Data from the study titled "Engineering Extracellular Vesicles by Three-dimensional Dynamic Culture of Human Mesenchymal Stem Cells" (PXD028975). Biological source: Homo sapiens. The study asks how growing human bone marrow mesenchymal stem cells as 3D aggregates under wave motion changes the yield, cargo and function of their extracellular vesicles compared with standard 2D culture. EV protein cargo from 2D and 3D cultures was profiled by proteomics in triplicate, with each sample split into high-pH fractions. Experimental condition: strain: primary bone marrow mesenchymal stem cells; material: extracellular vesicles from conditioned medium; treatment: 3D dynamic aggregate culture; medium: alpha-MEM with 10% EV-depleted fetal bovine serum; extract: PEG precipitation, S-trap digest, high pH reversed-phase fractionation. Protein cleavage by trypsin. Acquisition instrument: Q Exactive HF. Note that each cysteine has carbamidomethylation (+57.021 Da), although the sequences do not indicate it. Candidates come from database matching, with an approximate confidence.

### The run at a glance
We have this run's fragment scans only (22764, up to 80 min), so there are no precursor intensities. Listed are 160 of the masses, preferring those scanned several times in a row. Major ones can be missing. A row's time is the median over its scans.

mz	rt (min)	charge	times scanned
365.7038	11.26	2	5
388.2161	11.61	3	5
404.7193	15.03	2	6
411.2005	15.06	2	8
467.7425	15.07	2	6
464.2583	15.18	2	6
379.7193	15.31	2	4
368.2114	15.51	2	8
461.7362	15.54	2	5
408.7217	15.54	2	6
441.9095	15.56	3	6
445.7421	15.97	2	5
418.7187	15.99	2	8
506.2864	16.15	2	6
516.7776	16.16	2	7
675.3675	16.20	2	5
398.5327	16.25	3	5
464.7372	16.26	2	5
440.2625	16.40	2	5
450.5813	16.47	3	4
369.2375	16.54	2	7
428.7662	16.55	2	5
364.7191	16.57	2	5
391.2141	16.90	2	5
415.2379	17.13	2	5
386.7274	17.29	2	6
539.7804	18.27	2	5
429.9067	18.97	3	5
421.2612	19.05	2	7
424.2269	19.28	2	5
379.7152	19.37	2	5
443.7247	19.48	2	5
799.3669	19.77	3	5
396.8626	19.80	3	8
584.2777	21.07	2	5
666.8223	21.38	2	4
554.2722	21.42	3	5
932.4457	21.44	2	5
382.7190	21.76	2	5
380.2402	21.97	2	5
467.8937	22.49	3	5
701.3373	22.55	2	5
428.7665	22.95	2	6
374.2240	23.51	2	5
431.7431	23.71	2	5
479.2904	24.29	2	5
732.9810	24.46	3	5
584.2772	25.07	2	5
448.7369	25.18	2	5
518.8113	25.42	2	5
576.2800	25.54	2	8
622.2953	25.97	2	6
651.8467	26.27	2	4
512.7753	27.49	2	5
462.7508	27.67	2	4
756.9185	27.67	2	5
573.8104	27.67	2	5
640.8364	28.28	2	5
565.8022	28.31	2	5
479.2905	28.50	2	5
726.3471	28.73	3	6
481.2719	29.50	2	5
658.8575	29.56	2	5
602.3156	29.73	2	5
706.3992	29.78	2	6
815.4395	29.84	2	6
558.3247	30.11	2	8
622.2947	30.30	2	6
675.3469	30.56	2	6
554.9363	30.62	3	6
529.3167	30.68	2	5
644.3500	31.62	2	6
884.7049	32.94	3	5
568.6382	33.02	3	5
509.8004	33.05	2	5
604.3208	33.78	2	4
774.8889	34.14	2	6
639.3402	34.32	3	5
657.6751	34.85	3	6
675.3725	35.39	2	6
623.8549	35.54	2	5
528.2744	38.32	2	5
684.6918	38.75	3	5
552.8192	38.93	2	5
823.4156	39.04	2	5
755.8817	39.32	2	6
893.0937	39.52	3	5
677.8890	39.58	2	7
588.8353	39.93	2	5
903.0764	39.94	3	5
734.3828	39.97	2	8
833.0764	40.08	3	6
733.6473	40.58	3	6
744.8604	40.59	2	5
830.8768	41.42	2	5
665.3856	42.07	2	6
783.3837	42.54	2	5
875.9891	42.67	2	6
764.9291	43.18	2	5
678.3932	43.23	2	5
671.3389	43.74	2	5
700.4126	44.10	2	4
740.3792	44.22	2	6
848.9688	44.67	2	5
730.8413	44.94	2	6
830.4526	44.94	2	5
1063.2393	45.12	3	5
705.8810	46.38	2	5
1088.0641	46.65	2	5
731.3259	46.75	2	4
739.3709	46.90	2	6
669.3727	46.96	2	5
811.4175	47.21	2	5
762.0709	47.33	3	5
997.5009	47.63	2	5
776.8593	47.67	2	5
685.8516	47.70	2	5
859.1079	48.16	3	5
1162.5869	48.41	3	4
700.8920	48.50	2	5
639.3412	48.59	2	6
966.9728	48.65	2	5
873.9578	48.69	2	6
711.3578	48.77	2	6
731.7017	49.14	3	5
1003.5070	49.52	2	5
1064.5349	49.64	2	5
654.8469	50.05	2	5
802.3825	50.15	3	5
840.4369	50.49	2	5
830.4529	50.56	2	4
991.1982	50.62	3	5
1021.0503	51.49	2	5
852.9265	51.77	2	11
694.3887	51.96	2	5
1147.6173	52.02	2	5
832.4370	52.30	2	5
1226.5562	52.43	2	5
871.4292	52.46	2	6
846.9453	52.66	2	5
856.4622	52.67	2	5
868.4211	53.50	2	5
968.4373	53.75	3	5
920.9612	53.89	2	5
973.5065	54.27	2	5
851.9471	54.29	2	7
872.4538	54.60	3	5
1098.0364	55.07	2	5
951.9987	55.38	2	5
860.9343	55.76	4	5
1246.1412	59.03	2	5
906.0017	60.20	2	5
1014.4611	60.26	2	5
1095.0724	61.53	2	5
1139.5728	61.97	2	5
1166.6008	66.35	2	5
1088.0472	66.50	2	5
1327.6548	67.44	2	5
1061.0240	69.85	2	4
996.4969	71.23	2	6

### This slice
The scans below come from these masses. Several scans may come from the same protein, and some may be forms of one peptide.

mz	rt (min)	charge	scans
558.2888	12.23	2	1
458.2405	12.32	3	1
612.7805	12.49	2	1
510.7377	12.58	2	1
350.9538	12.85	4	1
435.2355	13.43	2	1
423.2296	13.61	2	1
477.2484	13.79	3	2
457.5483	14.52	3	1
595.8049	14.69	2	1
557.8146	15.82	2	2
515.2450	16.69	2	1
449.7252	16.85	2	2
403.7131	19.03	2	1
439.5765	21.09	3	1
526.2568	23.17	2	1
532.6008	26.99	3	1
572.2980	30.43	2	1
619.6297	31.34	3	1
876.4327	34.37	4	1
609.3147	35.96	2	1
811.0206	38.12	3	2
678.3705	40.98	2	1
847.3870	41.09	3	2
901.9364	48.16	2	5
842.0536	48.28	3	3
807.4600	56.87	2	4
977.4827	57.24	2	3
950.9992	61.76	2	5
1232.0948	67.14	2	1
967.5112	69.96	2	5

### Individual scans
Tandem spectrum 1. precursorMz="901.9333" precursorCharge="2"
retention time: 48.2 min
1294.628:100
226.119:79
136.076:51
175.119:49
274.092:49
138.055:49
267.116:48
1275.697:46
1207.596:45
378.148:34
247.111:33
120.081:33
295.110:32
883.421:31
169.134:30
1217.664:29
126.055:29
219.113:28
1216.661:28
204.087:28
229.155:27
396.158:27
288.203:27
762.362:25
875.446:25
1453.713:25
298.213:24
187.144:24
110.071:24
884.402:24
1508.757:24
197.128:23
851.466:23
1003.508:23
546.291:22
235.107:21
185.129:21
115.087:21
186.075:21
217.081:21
Matched peaks:
m/z 175.119: y1 +R
m/z 762.362: y6
m/z 875.446: y7 +I
m/z 1003.508: y8 +Q
m/z 1207.596: y10 +GF
m/z 1294.628: y11 +S
m/z 1508.757: y13 +TI
m/z 295.110: b2 +YM
m/z 396.158: b3 +T
m/z 378.148: b3-H2O
m/z 267.116: a2
m/z 120.081: Imm-F
m/z 136.076: Imm-Y
Interpretation: YMTISGFQIEETIDR (very high)
From: Annexin A5 (ANXA5, P08758)

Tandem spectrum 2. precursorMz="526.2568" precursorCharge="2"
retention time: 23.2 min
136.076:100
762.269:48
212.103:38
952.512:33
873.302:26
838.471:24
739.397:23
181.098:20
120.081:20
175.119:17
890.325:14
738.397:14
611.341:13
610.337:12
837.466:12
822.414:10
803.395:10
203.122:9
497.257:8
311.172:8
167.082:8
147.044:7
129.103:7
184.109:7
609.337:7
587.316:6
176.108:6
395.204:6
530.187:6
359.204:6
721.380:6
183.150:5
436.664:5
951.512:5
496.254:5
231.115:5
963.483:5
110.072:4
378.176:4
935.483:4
Matched peaks:
m/z 175.119: y1 +R
m/z 359.204: y3 +SP
m/z 587.316: y5 +LD
m/z 803.395: y7 +TD
m/z 231.115: b2-H2O
m/z 120.081: Imm-F
Interpretation: FTTDLDSPR (high)
From: Tenascin (TNC, P24821)

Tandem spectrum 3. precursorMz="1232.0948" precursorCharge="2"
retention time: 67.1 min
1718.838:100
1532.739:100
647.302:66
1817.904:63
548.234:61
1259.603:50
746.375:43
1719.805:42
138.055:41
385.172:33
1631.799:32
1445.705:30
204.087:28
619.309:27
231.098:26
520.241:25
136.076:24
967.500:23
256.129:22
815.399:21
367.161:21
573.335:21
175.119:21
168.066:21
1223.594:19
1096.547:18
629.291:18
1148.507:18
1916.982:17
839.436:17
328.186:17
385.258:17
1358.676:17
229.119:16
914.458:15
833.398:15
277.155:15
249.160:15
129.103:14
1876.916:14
Matched peaks:
m/z 175.119: y1 +R
m/z 1148.507: y9
m/z 229.119: b2 +DL
m/z 328.186: b3 +V
m/z 839.436: b8-H2O
m/z 1223.594: precursor-NH3++
Interpretation: DLVVTEVTEETVNLAWDNEMR (low)
From: Tenascin (TNC, P24821), if the peptide is right

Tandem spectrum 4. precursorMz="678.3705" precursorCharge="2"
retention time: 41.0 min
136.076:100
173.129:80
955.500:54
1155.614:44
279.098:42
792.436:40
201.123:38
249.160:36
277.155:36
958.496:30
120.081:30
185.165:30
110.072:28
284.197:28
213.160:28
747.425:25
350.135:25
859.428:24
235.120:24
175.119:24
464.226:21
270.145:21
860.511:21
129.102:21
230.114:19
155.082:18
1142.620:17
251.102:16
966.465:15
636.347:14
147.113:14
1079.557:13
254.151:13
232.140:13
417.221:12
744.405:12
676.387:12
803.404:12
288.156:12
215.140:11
Matched peaks:
m/z 175.119: y1 +R
m/z 636.347: y5
m/z 792.436: y7 +GV
m/z 955.500: y8 +Y
m/z 1155.614: y10 +SI
m/z 201.123: b2 +TV
m/z 288.156: b3 +S
m/z 270.145: b3-H2O
m/z 173.129: a2
m/z 136.076: Imm-Y
Interpretation: TVSIYGVIQGYR (very high)
From: Tenascin (TNC, P24821)

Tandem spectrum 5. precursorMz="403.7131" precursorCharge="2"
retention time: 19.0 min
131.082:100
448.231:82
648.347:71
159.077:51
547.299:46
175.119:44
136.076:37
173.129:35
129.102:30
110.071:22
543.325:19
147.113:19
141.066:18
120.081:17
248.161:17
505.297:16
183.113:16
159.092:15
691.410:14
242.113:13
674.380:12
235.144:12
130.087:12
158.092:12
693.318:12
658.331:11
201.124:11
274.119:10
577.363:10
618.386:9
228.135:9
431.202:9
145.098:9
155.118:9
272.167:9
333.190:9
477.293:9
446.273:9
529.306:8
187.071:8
Matched peaks:
m/z 175.119: y1 +R
m/z 448.231: y3 +SW
m/z 547.299: y4 +V
m/z 648.347: y5 +T
m/z 159.077: b2 +SA
m/z 158.092: y1-NH3
m/z 431.202: y3-NH3
m/z 141.066: b2-H2O
m/z 242.113: b3-H2O
m/z 131.082: a2
m/z 173.129: internal-TV-CO
m/z 183.113: internal-TV-H2O
m/z 201.124: internal-TV
m/z 274.119: internal-SW
m/z 159.092: Imm-W
Interpretation: SATVSWR (high)
From: Tenascin (TNC, P24821)

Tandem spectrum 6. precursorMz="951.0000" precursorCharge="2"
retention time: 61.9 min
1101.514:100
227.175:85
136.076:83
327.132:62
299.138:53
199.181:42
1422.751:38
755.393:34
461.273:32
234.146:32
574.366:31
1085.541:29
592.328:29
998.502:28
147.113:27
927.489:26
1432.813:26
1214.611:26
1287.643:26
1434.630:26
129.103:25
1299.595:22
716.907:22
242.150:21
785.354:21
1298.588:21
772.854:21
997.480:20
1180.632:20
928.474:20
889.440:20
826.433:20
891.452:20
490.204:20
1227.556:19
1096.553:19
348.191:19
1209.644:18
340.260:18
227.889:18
Matched peaks:
m/z 147.113: y1 +K
m/z 997.480: y9
m/z 1096.553: y10 +V
m/z 1209.644: y11 +L
m/z 129.103: y1-H2O
m/z 136.076: Imm-Y
Interpretation: ASVTGYLLVYESVDGTVK (low)
From: Tenascin (TNC, P24821), if the peptide is right

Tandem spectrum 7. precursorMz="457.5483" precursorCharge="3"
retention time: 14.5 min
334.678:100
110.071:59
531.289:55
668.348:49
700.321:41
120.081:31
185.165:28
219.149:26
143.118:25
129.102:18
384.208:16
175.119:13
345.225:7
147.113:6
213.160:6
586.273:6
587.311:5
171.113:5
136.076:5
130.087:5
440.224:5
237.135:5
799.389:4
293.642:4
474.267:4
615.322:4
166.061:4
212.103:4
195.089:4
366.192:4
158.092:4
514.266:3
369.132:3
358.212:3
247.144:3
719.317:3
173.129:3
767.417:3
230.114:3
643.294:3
Matched peaks:
m/z 147.113: y1 +K
m/z 358.212: y3 +PN
m/z 719.317: y6 +CSN
m/z 171.113: b2 +GI
m/z 129.102: y1-H2O
m/z 130.087: y1-NH3
m/z 143.118: a2
m/z 110.071: Imm-H
Interpretation: GIACHICSNPNK (high)
From: Stabilin-1 (STAB1, Q9NY15)
Likely interfering peptide: LVGGPGPCR, 2+, precursor 456.74. Ions: y1 175.119, b2 213.160, y5 586.273, y6 643.294, y7 700.321, y8 799.389

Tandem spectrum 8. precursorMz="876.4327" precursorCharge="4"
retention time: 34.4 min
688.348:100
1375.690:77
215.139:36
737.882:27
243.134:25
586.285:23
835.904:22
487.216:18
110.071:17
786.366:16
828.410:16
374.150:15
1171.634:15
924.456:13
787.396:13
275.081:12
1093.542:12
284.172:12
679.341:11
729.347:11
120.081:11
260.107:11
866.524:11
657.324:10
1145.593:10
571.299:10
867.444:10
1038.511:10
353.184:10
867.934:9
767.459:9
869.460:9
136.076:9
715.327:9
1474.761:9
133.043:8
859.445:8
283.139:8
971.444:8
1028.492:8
Matched peaks:
m/z 284.172: y2 +HK
m/z 571.299: y4 +TW
m/z 869.460: y7 +AQV
m/z 1375.690: y12
m/z 688.348: y12++
m/z 1474.761: y13 +V
m/z 737.882: y13++
m/z 924.456: y16++ +NCV
m/z 1038.511: y18++ +DL
m/z 243.134: b2 +IE
m/z 729.347: b7
m/z 828.410: b8 +V
m/z 1028.492: b10 +AE
m/z 679.341: y12-H2O++
m/z 215.139: a2
m/z 260.107: internal-CV
m/z 275.081: internal-NC
m/z 283.139: internal-PGQ
m/z 374.150: internal-NCV
m/z 487.216: internal-PSSSQ
m/z 586.285: internal-PSSSQV
m/z 110.071: Imm-H
m/z 133.043: Imm-C(cam)
Interpretation: IEPSSSQVAEGQTLDLNCVVPGQSHAQVTWHK (high)
From: Basement membrane-specific heparan sulfate proteoglycan core protein (HSPG2, P98160)

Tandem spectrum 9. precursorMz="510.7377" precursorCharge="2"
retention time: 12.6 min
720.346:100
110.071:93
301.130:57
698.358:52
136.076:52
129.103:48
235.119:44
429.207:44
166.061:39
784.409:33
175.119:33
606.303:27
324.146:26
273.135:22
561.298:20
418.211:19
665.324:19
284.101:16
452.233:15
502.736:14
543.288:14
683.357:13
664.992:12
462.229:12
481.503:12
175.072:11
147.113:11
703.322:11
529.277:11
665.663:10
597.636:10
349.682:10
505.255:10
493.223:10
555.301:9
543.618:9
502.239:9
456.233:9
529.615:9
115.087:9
Matched peaks:
m/z 175.119: y1 +R
m/z 505.255: y4 +ICG
m/z 606.303: y5 +T
m/z 720.346: y6 +N
m/z 429.207: y7++ +H
m/z 301.130: b2 +YH
m/z 703.322: y6-NH3
m/z 273.135: a2
m/z 110.071: Imm-H
m/z 136.076: Imm-Y
Interpretation: YHNTICGR (very high)
From: Protein MEMO1 (MEMO1, Q9Y316)

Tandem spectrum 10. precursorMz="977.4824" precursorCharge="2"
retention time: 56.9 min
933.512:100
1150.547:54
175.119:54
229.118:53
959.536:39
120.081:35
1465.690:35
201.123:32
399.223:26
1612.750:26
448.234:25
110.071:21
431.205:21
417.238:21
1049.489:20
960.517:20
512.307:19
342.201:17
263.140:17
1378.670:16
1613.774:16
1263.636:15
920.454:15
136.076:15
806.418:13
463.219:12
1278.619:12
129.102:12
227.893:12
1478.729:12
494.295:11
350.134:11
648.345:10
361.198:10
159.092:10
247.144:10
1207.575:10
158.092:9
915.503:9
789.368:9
Compared with scan 5, the neutral mass is about 1147.54 Da heavier. Shared peaks include that scan's y1, y3 and y5.
Matched peaks:
m/z 175.119: y1 +R
m/z 361.198: y2 +W
m/z 448.234: y3 +S
m/z 648.345: y5 +TV
m/z 806.418: y7 +SA
m/z 920.454: y8 +N
m/z 1049.489: y9 +E
m/z 1150.547: y10 +T
m/z 1263.636: y11 +I
m/z 1378.670: y12 +D
m/z 1465.690: y13 +S
m/z 1612.750: y14 +F
m/z 229.118: b2 +EV
m/z 342.201: b3 +I
m/z 158.092: y1-NH3
m/z 431.205: y3-NH3
m/z 201.123: a2
m/z 350.134: internal-FSD
m/z 463.219: internal-IFSD
m/z 120.081: Imm-F
m/z 159.092: Imm-W
Interpretation: EVIFSDITENSATVSWR (very high)
From: Tenascin (TNC, P24821)

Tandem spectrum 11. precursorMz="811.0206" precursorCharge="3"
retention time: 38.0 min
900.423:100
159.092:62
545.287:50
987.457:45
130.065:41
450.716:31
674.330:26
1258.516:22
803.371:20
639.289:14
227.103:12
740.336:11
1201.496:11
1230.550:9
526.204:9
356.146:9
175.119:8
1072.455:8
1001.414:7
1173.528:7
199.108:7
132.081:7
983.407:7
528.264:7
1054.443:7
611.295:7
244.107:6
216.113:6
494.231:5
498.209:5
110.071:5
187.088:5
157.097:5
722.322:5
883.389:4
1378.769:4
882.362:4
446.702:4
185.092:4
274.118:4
Matched peaks:
m/z 175.119: y1 +R
m/z 1258.516: y9
m/z 987.457: b9
m/z 494.231: b9++
m/z 1173.528: b10 +W
m/z 159.092: Imm-W
Interpretation: KVASPGWTCWECDCLFMQR (low)
From: Zinc finger protein 532 (ZNF532, Q9HCE3), if the peptide is right

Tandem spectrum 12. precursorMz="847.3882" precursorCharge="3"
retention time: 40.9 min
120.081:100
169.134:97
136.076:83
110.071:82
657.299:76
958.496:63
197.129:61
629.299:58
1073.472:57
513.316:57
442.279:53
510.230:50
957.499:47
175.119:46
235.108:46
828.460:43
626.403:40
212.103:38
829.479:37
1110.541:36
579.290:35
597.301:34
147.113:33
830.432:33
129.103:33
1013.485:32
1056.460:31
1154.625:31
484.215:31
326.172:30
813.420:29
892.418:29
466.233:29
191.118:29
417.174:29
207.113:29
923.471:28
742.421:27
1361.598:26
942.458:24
Matched peaks:
m/z 147.113: y1 +K
m/z 466.233: y4 +TAM(+15.99)
m/z 629.299: y5 +Y
m/z 813.420: y7 +AL
m/z 942.458: y8 +E
m/z 1013.485: y9 +A
m/z 510.230: b5
m/z 657.299: b6 +F
m/z 1073.472: b10
m/z 129.103: y1-H2O
m/z 417.174: internal-DFPG
m/z 110.071: Imm-H
m/z 120.081: Imm-F
m/z 136.076: Imm-Y
Interpretation: GSIHDFPGFDPNQDAEALYTAM(+15.99)K (high)
From: Annexin A6 (ANXA6, P08133)

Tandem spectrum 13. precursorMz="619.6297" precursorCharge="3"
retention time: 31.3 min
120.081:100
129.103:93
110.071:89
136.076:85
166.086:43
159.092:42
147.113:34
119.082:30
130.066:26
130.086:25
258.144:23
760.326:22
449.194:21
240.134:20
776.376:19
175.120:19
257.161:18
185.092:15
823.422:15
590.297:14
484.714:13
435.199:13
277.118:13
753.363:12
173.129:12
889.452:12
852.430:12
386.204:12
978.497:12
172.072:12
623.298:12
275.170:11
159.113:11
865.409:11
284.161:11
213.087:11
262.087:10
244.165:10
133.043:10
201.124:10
Matched peaks:
m/z 147.113: y1 +K
m/z 275.170: y2 +Q
m/z 590.297: y4 +WE
m/z 776.376: y5 +W
m/z 889.452: y6 +I
m/z 257.161: b2 +KQ
m/z 760.326: b6
m/z 449.194: b7++ +H
m/z 484.714: b8++ +A
m/z 129.103: y1-H2O
m/z 130.086: y1-NH3
m/z 258.144: y2-NH3
m/z 386.204: y3-H2O
m/z 240.134: b2-NH3
m/z 120.081: b2-H2O++
m/z 110.071: Imm-H
m/z 159.092: Imm-W
Interpretation: KQDWSDHAIWWEQK (very high)
From: Fermitin family homolog 3 (FERMT3, Q86UX7)

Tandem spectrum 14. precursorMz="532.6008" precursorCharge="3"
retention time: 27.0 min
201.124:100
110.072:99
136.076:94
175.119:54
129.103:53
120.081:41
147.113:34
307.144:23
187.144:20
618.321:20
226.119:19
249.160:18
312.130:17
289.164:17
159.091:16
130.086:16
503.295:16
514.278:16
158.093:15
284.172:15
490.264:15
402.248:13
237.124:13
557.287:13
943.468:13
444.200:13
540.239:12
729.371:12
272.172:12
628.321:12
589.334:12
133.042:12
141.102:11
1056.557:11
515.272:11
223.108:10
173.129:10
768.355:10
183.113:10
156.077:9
Matched peaks:
m/z 147.113: y1 +K
m/z 284.172: y2 +H
m/z 444.200: y3 +C
m/z 557.287: y4 +L
m/z 628.321: y5 +A
m/z 729.371: y6 +T
m/z 943.468: y8 +DV
m/z 1056.557: y9 +L
m/z 540.239: b5
m/z 768.355: b7 +LD
m/z 129.103: y1-H2O
m/z 130.086: y1-NH3
m/z 201.124: a2
m/z 312.130: internal-SSH
m/z 110.072: Imm-H
m/z 133.042: Imm-C(cam)
Interpretation: DISSHLDVTALCHK (very high)
From: cGMP-specific 3',5'-cyclic phosphodiesterase (PDE5A, O76074)

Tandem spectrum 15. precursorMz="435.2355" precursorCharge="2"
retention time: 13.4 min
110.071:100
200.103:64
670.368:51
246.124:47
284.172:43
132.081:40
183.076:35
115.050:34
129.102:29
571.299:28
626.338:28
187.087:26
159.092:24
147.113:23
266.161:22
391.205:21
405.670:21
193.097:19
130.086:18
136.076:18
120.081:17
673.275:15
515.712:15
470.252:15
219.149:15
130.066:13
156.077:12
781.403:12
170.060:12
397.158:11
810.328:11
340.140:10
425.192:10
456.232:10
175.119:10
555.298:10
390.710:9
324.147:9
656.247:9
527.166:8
Matched peaks:
m/z 147.113: y1 +K
m/z 284.172: y2 +H
m/z 470.252: y3 +W
m/z 571.299: y4 +T
m/z 670.368: y5 +V
m/z 200.103: b2 +AQ
m/z 129.102: y1-H2O
m/z 130.086: y1-NH3
m/z 266.161: y2-H2O
m/z 781.403: y6-NH3
m/z 390.710: y6-H2O++
m/z 391.205: y6-NH3++
m/z 183.076: b2-NH3
m/z 324.147: internal-WH
m/z 425.192: internal-TWH
m/z 110.071: Imm-H
m/z 159.092: Imm-W
Interpretation: AQVTWHK (very high)
From: Basement membrane-specific heparan sulfate proteoglycan core protein (HSPG2, P98160)

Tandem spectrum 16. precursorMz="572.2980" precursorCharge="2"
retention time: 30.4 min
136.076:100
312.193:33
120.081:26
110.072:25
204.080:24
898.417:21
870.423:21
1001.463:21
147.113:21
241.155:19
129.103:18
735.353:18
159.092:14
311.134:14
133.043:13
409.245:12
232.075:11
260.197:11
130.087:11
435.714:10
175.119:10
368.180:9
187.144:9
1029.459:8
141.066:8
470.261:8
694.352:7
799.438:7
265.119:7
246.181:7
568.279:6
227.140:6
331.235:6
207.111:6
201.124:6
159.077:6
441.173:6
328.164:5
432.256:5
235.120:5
Matched peaks:
m/z 147.113: y1 +K
m/z 246.181: y2 +V
m/z 799.438: y7
m/z 232.075: b2 +CA
m/z 898.417: b8
m/z 129.103: y1-H2O
m/z 130.087: y1-NH3
m/z 133.043: a1
m/z 204.080: a2
m/z 870.423: a8
m/z 136.076: Imm-Y
Interpretation: CALGYYGIVK (high)
From: Laminin subunit alpha-2 (LAMA2, P24043)

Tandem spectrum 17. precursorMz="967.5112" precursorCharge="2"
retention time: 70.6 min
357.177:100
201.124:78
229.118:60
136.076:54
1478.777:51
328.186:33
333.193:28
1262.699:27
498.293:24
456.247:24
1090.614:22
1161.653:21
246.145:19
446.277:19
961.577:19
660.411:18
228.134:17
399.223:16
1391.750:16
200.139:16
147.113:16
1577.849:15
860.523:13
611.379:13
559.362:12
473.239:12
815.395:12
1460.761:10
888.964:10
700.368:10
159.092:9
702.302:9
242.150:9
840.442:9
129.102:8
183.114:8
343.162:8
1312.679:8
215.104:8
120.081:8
Matched peaks:
m/z 147.113: y1 +K
m/z 333.193: y2 +W
m/z 446.277: y3 +L
m/z 559.362: y4 +L
m/z 660.411: y5 +T
m/z 860.523: y7 +SL
m/z 961.577: y8 +T
m/z 1090.614: y9 +E
m/z 1161.653: y10 +A
m/z 1262.699: y11 +T
m/z 1391.750: y12 +E
m/z 1478.777: y13 +S
m/z 1577.849: y14 +V
m/z 229.118: b2 +DL
m/z 357.177: b3 +Q
m/z 456.247: b4 +V
m/z 129.102: y1-H2O
m/z 1460.761: y13-H2O
m/z 201.124: a2
m/z 200.139: internal-QV-CO
m/z 228.134: internal-QV
m/z 242.150: internal-LQ
m/z 159.092: Imm-W
Interpretation: DLQVSETAETSLTLLWK (very high)
From: Tenascin (TNC, P24821)

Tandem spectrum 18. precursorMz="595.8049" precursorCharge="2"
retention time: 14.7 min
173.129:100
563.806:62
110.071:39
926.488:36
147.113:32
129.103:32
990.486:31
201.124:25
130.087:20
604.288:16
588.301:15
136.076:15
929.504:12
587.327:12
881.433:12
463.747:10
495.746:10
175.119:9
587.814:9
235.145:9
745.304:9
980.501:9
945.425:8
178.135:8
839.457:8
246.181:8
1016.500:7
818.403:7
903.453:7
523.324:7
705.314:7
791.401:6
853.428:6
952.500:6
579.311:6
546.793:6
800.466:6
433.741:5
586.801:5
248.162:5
Matched peaks:
m/z 147.113: y1 +K
m/z 246.181: y2 +V
m/z 587.327: y5 +PPM(+15.99)
m/z 903.453: y7 +CR
m/z 990.486: y8 +S
m/z 495.746: y8++
m/z 201.124: b2 +SL
m/z 604.288: b5 +SCR
m/z 945.425: b8 +PPM(+15.99)
m/z 129.103: y1-H2O
m/z 130.087: y1-NH3
m/z 523.324: y5-CH4SO
m/z 839.457: y7-CH4SO
m/z 926.488: y8-CH4SO
m/z 463.747: y8-CH4SO++
m/z 881.433: b8-CH4SO
m/z 980.501: b9-CH4SO
m/z 173.129: a2
m/z 563.806: precursor-CH4SO++
m/z 586.801: precursor-H2O++
Interpretation: SLSCRPPM(+15.99)VK (very high)
From: von Willebrand factor (VWF, P04275)

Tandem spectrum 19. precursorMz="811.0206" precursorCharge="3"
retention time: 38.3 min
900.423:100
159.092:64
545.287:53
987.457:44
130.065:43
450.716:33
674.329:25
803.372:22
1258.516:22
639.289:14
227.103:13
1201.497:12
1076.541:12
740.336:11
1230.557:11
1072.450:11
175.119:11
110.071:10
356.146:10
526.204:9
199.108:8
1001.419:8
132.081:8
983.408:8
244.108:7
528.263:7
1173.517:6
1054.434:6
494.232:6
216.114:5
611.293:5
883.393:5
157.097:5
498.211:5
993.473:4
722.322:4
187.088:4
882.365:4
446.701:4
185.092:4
Matched peaks:
m/z 175.119: y1 +R
m/z 1258.516: y9
m/z 987.457: b9
m/z 494.232: b9++
m/z 159.092: Imm-W
Interpretation: KVASPGWTCWECDCLFMQR (low)
From: Zinc finger protein 532 (ZNF532, Q9HCE3), if the peptide is right

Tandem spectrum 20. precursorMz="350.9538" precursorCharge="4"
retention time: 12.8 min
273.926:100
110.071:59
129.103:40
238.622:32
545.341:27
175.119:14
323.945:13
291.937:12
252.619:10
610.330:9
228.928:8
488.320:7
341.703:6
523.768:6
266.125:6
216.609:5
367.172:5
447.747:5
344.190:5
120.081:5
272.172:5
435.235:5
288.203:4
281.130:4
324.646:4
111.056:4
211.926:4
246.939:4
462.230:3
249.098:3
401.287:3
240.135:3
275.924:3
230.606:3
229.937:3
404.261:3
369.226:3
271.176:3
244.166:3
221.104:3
Matched peaks:
m/z 175.119: y1 +R
m/z 288.203: y2 +L
m/z 401.287: y3 +L
m/z 488.320: y4 +S
m/z 545.341: y5 +G
m/z 341.703: y6++ +H
m/z 271.176: y2-NH3
m/z 447.747: y8-NH3++
m/z 367.172: internal-HQT
m/z 110.071: Imm-H
Interpretation: PVRHQTHGSLLR (very high)
From: Basement membrane-specific heparan sulfate proteoglycan core protein (HSPG2, P98160)

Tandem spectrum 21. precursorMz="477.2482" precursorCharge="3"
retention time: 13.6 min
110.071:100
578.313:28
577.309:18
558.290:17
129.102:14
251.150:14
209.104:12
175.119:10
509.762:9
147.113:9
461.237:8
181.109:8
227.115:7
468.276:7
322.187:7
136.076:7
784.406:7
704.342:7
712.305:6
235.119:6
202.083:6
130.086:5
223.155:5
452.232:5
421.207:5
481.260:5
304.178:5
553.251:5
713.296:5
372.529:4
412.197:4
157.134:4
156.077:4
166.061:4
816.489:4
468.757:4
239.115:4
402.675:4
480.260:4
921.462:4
Matched peaks:
m/z 175.119: y1 +R
m/z 784.406: y7
m/z 921.462: y8 +H
m/z 461.237: y8++
m/z 509.762: y9++ +P
m/z 558.290: y10++ +P
m/z 202.083: b3 +GGS
m/z 452.232: y8-H2O++
m/z 235.119: internal-PH
m/z 239.115: internal-HT
m/z 110.071: Imm-H
Interpretation: GGSLPPHTQVHGSR (high)
From: Basement membrane-specific heparan sulfate proteoglycan core protein (HSPG2, P98160)

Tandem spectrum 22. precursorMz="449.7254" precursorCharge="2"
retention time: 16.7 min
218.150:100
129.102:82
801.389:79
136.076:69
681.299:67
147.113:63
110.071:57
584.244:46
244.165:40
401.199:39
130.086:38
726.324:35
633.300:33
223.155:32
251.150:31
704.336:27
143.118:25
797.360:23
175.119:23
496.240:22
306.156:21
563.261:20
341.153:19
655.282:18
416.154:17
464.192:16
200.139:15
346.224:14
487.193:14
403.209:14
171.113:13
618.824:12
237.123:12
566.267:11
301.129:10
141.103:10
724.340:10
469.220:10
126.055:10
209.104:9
Matched peaks:
m/z 147.113: y1 +K
m/z 218.150: y2 +A
m/z 496.240: y4 +YD
m/z 633.300: y5 +H
m/z 704.336: y6 +A
m/z 801.389: y7 +P
m/z 401.199: y7++
m/z 403.209: b4
m/z 566.267: b5 +Y
m/z 681.299: b6 +D
m/z 341.153: b6++
m/z 129.102: y1-H2O
m/z 130.086: y1-NH3
m/z 200.139: y2-H2O
m/z 209.104: internal-AH
m/z 301.129: internal-HY
m/z 306.156: internal-PAH
m/z 416.154: internal-HYD
m/z 469.220: internal-PAHY
m/z 487.193: internal-AHYD
m/z 584.244: internal-PAHYD
m/z 655.282: internal-PAHYDA
m/z 110.071: Imm-H
m/z 136.076: Imm-Y
Interpretation: PPAHYDAK (very high)
From: Annexin A6 (ANXA6, P08133)

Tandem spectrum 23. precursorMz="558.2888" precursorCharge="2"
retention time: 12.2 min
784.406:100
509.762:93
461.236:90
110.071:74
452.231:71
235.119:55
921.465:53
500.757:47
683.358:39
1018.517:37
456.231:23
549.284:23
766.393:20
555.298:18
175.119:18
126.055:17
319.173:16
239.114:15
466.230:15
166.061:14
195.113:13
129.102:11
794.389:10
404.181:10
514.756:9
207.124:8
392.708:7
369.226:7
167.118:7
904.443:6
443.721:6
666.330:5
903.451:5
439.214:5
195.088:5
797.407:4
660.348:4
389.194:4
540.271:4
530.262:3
Against scan 21, this peptide measures about 314.16 Da lighter. The peaks in common include scan 21's y1, y7, y8, y8++ and y9++.
Matched peaks:
m/z 175.119: y1 +R
m/z 319.173: y3 +GS
m/z 456.231: y4 +H
m/z 555.298: y5 +V
m/z 683.358: y6 +Q
m/z 784.406: y7 +T
m/z 392.708: y7++
m/z 921.465: y8 +H
m/z 461.236: y8++
m/z 1018.517: y9 +P
m/z 509.762: y9++
m/z 195.113: b2 +PP
m/z 660.348: b6
m/z 797.407: b7 +H
m/z 666.330: y6-NH3
m/z 766.393: y7-H2O
m/z 903.451: y8-H2O
m/z 904.443: y8-NH3
m/z 452.231: y8-H2O++
m/z 500.757: y9-H2O++
m/z 167.118: a2
m/z 549.284: precursor-H2O++
m/z 195.088: internal-HG
m/z 207.124: internal-PH-CO
m/z 235.119: internal-PH
m/z 239.114: internal-HT
m/z 110.071: Imm-H
Interpretation: PPHTQVHGSR (very high)
From: Basement membrane-specific heparan sulfate proteoglycan core protein (HSPG2, P98160)

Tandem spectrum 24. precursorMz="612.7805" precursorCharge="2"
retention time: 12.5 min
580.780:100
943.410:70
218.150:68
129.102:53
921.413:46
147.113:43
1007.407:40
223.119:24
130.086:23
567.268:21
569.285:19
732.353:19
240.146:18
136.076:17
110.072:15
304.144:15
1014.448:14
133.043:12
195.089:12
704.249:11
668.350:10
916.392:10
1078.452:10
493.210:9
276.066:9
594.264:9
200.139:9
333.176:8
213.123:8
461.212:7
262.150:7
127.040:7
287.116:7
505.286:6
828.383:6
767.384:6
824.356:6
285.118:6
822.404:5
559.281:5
Matched peaks:
m/z 147.113: y1 +K
m/z 218.150: y2 +A
m/z 333.176: y3 +D
m/z 493.210: y4 +C
m/z 824.356: y7 +PAY
m/z 921.413: y8 +P
m/z 461.212: y8++
m/z 304.144: b2 +M(+15.99)R
m/z 569.285: b5 +PPA
m/z 732.353: b6 +Y
m/z 1007.407: b8 +CD
m/z 1078.452: b9 +A
m/z 129.102: y1-H2O
m/z 130.086: y1-NH3
m/z 200.139: y2-H2O
m/z 240.146: b2-CH4SO
m/z 287.116: b2-NH3
m/z 505.286: b5-CH4SO
m/z 668.350: b6-CH4SO
m/z 828.383: b7-CH4SO
m/z 943.410: b8-CH4SO
m/z 1014.448: b9-CH4SO
m/z 580.780: precursor-CH4SO++
m/z 276.066: internal-CD
m/z 133.043: Imm-C(cam)
m/z 136.076: Imm-Y
Interpretation: M(+15.99)RPPAYCDAK (very high)
From: Annexin A6 (ANXA6, P08133)

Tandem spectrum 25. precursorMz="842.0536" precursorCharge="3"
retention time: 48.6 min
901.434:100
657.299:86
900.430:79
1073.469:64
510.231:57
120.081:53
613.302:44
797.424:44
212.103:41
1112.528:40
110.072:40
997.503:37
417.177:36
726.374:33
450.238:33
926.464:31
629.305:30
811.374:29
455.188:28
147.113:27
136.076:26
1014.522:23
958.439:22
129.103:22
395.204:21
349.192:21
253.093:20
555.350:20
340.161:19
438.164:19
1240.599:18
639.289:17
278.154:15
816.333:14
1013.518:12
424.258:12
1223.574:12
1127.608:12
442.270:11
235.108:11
Relative to scan 12, this peptide measures about 16.00 Da lighter. Recurring here: that scan's b5, b6, b10 and y1. Shifted by that mass: that scan's y4 to 450.238, y5 to 613.302, y7 to 797.424, y8 to 926.464, y9 to 997.503.
Matched peaks:
m/z 147.113: y1 +K
m/z 278.154: y2 +M
m/z 349.192: y3 +A
m/z 450.238: y4 +T
m/z 613.302: y5 +Y
m/z 797.424: y7 +AL
m/z 926.464: y8 +E
m/z 997.503: y9 +A
m/z 1112.528: y10 +D
m/z 1240.599: y11 +Q
m/z 395.204: b4
m/z 510.231: b5 +D
m/z 657.299: b6 +F
m/z 811.374: b8 +PG
m/z 958.439: b9 +F
m/z 1073.469: b10 +D
m/z 129.103: y1-H2O
m/z 639.289: b6-H2O
m/z 629.305: a6
m/z 212.103: internal-PN
m/z 253.093: internal-HD
m/z 340.161: internal-PNQ
m/z 417.177: internal-DFPG
m/z 455.188: internal-DPNQ
m/z 110.072: Imm-H
m/z 120.081: Imm-F
m/z 136.076: Imm-Y
Interpretation: GSIHDFPGFDPNQDAEALYTAMK (very high)
From: Annexin A6 (ANXA6, P08133)

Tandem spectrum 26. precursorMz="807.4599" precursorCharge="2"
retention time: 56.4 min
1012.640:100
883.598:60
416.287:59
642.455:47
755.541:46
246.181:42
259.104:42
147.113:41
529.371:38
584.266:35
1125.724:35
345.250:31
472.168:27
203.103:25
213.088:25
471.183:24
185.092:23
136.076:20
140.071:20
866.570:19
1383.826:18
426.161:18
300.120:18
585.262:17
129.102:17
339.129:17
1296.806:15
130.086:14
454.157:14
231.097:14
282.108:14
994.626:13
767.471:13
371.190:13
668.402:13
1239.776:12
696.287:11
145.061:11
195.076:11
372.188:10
Matched peaks:
m/z 147.113: y1 +K
m/z 246.181: y2 +V
m/z 345.250: y3 +V
m/z 416.287: y4 +A
m/z 529.371: y5 +L
m/z 642.455: y6 +L
m/z 755.541: y7 +L
m/z 883.598: y8 +Q
m/z 1012.640: y9 +E
m/z 1125.724: y10 +L
m/z 1239.776: y11 +N
m/z 1383.826: y13 +SG
m/z 231.097: b2 +ET
m/z 129.102: y1-H2O
m/z 130.086: y1-NH3
m/z 866.570: y8-NH3
m/z 994.626: y9-H2O
m/z 213.088: b2-H2O
m/z 300.120: b3-H2O
m/z 471.183: b5-H2O
m/z 472.168: b5-NH3
m/z 584.266: b6-H2O
m/z 203.103: a2
m/z 145.061: internal-SG
m/z 259.104: internal-SGN
m/z 371.190: internal-LEQ
m/z 372.188: internal-SGNL
Interpretation: ETSGNLEQLLLAVVK (very high)
From: Annexin A5 (ANXA5, P08758)

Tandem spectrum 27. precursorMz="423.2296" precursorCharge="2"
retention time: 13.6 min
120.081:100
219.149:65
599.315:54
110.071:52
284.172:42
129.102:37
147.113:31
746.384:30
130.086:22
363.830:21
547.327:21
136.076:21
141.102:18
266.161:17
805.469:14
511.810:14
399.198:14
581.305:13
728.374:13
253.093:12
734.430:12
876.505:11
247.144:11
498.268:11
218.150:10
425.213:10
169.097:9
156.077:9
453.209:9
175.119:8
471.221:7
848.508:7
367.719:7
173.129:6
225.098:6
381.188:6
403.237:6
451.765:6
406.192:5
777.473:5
Matched peaks:
m/z 147.113: y1 +K
m/z 284.172: y2 +H
m/z 399.198: y3 +D
m/z 498.268: y4 +V
m/z 599.315: y5 +T
m/z 746.384: y6 +F
m/z 247.144: b2 +VF
m/z 129.102: y1-H2O
m/z 130.086: y1-NH3
m/z 266.161: y2-H2O
m/z 381.188: y3-H2O
m/z 581.305: y5-H2O
m/z 728.374: y6-H2O
m/z 219.149: a2
m/z 225.098: internal-DH-CO
m/z 253.093: internal-DH
m/z 453.209: internal-TVDH
m/z 110.071: Imm-H
m/z 120.081: Imm-F
Interpretation: VFTVDHK (very high)
From: Complement C3 (C3, Q2UVX4, Bos taurus), a common contaminant

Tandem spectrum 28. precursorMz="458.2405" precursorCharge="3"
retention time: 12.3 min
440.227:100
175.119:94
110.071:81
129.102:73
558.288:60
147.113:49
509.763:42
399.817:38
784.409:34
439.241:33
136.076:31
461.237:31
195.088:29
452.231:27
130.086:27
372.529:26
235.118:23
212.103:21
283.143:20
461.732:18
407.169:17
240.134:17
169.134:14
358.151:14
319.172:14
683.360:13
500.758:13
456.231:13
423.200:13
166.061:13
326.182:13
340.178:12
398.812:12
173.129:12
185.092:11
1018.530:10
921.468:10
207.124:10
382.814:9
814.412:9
Against scan 21, the neutral mass is about 57.02 Da lighter. Recurring here: scan 21's y1, y7, y8, y8++, y9++ and y10++.
Matched peaks:
m/z 175.119: y1 +R
m/z 319.172: y3 +GS
m/z 456.231: y4 +H
m/z 683.360: y6 +QV
m/z 784.409: y7 +T
m/z 921.468: y8 +H
m/z 461.237: y8++
m/z 1018.530: y9 +P
m/z 509.763: y9++
m/z 558.288: y10++ +P
m/z 372.529: y10+++
m/z 500.758: y9-H2O++
m/z 240.134: b3-H2O
m/z 195.088: internal-HG
m/z 207.124: internal-PH-CO
m/z 235.118: internal-PH
m/z 110.071: Imm-H
Interpretation: GSLPPHTQVHGSR (very high)
From: Basement membrane-specific heparan sulfate proteoglycan core protein (HSPG2, P98160)

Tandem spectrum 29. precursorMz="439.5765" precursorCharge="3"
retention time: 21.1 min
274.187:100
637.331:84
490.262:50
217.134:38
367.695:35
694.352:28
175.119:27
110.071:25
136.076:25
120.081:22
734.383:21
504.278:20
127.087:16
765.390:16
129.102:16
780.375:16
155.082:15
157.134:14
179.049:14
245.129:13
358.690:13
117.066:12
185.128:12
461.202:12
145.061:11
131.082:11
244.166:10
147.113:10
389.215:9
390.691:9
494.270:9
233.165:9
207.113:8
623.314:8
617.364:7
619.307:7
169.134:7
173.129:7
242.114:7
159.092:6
Matched peaks: -
Interpretation: no peptide assigned

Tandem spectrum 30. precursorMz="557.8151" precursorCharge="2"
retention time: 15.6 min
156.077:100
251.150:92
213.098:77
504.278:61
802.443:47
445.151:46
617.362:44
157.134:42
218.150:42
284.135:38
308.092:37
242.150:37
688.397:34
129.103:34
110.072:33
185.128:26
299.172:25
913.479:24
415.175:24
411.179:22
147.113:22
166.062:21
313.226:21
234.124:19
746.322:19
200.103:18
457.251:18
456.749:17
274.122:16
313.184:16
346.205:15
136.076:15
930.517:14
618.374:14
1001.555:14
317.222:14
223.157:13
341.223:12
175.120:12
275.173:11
Matched peaks:
m/z 147.113: y1 +K
m/z 275.173: y2 +Q
m/z 346.205: y3 +A
m/z 504.278: y5 +GT
m/z 617.362: y6 +L
m/z 688.397: y7 +A
m/z 802.443: y8 +N
m/z 930.517: y9 +Q
m/z 1001.555: y10 +A
m/z 185.128: b2 +LA
m/z 313.184: b3 +Q
m/z 129.103: y1-H2O
m/z 913.479: y9-NH3
m/z 456.749: y9-H2O++
m/z 157.134: a2
m/z 242.150: internal-ALG
m/z 299.172: internal-NAL
m/z 457.251: y9-H2O++ isotope
Interpretation: LAQNALGTAQK (very high)
From: Basement membrane-specific heparan sulfate proteoglycan core protein (HSPG2, P98160)

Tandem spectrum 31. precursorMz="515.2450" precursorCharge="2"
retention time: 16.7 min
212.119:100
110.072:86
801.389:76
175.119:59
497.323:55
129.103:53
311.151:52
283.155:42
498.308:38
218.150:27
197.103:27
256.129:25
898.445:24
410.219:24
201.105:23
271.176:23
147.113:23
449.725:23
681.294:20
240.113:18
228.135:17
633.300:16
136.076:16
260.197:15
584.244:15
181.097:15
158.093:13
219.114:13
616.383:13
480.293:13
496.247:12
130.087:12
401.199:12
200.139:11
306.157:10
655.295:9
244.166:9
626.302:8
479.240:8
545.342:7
Relative to scan 22, this peptide measures about 131.04 Da heavier. Shared peaks include that scan's y1, y2, y5, y7 and y7++.
Matched peaks:
m/z 147.113: y1 +K
m/z 218.150: y2 +A
m/z 633.300: y5 +HYD
m/z 801.389: y7 +PA
m/z 401.199: y7++
m/z 898.445: y8 +P
m/z 449.725: y8++
m/z 129.103: y1-H2O
m/z 130.087: y1-NH3
m/z 200.139: y2-H2O
m/z 240.113: y4-NH3++
m/z 201.105: a2
m/z 306.157: internal-PAH
m/z 584.244: internal-PAHYD
m/z 110.072: Imm-H
m/z 136.076: Imm-Y
Interpretation: MPPAHYDAK (very high)
From: Annexin A6 (ANXA6, P08133)

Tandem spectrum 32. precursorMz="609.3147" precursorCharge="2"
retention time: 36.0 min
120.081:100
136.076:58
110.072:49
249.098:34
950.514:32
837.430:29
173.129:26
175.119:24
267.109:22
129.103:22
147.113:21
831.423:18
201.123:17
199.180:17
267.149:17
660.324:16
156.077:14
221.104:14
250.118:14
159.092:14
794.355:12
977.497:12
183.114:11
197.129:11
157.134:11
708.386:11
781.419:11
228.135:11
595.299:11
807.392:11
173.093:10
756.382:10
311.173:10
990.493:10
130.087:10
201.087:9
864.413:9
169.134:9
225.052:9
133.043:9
Matched peaks:
m/z 147.113: y1 +K
m/z 756.382: y6
m/z 990.493: y8 +SF
m/z 228.135: b2 +IN
m/z 129.103: y1-H2O
m/z 130.087: y1-NH3
m/z 120.081: Imm-F
m/z 136.076: Imm-Y
Interpretation: INSFYAFEVK (moderate); or EHLELFWSR with an M+1 precursor (very low)
The fragments do not clearly separate these candidates.
From: Probable glutathione peroxidase 8 (GPX8, Q8TED1), if the peptide is right

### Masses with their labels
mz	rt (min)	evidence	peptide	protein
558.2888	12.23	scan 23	PPHTQVHGSR	HSPG2
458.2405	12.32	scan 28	GSLPPHTQVHGSR	HSPG2
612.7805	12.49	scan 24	M(+15.99)RPPAYCDAK	ANXA6
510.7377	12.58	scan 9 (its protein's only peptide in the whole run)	YHNTICGR	MEMO1 (rests on one peptide)
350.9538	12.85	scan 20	PVRHQTHGSLLR	HSPG2
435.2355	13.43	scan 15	AQVTWHK	HSPG2
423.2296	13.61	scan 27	VFTVDHK	C3 of Bos taurus, a contaminant
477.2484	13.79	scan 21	GGSLPPHTQVHGSR	HSPG2
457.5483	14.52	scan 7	GIACHICSNPNK	STAB1
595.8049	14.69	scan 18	SLSCRPPM(+15.99)VK	VWF
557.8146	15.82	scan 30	LAQNALGTAQK	HSPG2
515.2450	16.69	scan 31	MPPAHYDAK	ANXA6
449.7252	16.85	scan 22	PPAHYDAK	ANXA6
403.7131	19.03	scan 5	SATVSWR	TNC
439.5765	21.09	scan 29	unlabelled	-
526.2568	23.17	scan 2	FTTDLDSPR	TNC
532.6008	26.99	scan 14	DISSHLDVTALCHK	PDE5A
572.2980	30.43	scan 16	CALGYYGIVK	LAMA2
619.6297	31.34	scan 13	KQDWSDHAIWWEQK	FERMT3
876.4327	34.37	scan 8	IEPSSSQVAEGQTLDLNCVVPGQSHAQVTWHK	HSPG2
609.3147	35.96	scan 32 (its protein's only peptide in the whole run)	INSFYAFEVK (uncertain)	GPX8, if the peptide is right (rests on one peptide)
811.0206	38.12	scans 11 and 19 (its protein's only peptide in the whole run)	KVASPGWTCWECDCLFMQR (uncertain)	ZNF532, if the peptide is right (rests on one peptide)
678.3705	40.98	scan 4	TVSIYGVIQGYR	TNC
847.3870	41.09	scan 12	GSIHDFPGFDPNQDAEALYTAM(+15.99)K	ANXA6
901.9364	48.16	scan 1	YMTISGFQIEETIDR	ANXA5
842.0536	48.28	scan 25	GSIHDFPGFDPNQDAEALYTAMK	ANXA6
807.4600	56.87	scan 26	ETSGNLEQLLLAVVK	ANXA5
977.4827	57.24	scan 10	EVIFSDITENSATVSWR	TNC
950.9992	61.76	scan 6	ASVTGYLLVYESVDGTVK (uncertain)	TNC, if the peptide is right
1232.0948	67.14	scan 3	DLVVTEVTEETVNLAWDNEMR (uncertain)	TNC, if the peptide is right
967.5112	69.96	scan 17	DLQVSETAETSLTLLWK	TNC

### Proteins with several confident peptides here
- Scans 1 and 26: 2 peptides of Annexin A5 (ANXA5, P08758). These scans cover residues 213-242 of its 320 residues.
- Scans 2, 4, 5, 10 and 17: 5 peptides of Tenascin (TNC, P24821). These scans cover residues 990-1006, 1141-1152, 1715-1731 and 1883-1891 of its 2201 residues. Scans 3 and 6 may belong here too.
- Scans 8, 15, 20, 21, 23, 28 and 30: 7 peptides of Basement membrane-specific heparan sulfate proteoglycan core protein (HSPG2, P98160). These scans cover residues 2088-2101, 2181-2187, 2345-2376, 2382-2393 and 3186-3196 of its 4391 residues.
- Scans 12, 22, 24, 25 and 31: 4 peptides of Annexin A6 (ANXA6, P08133). These scans cover residues 12-34, 90-99 and 434-442 of its 673 residues.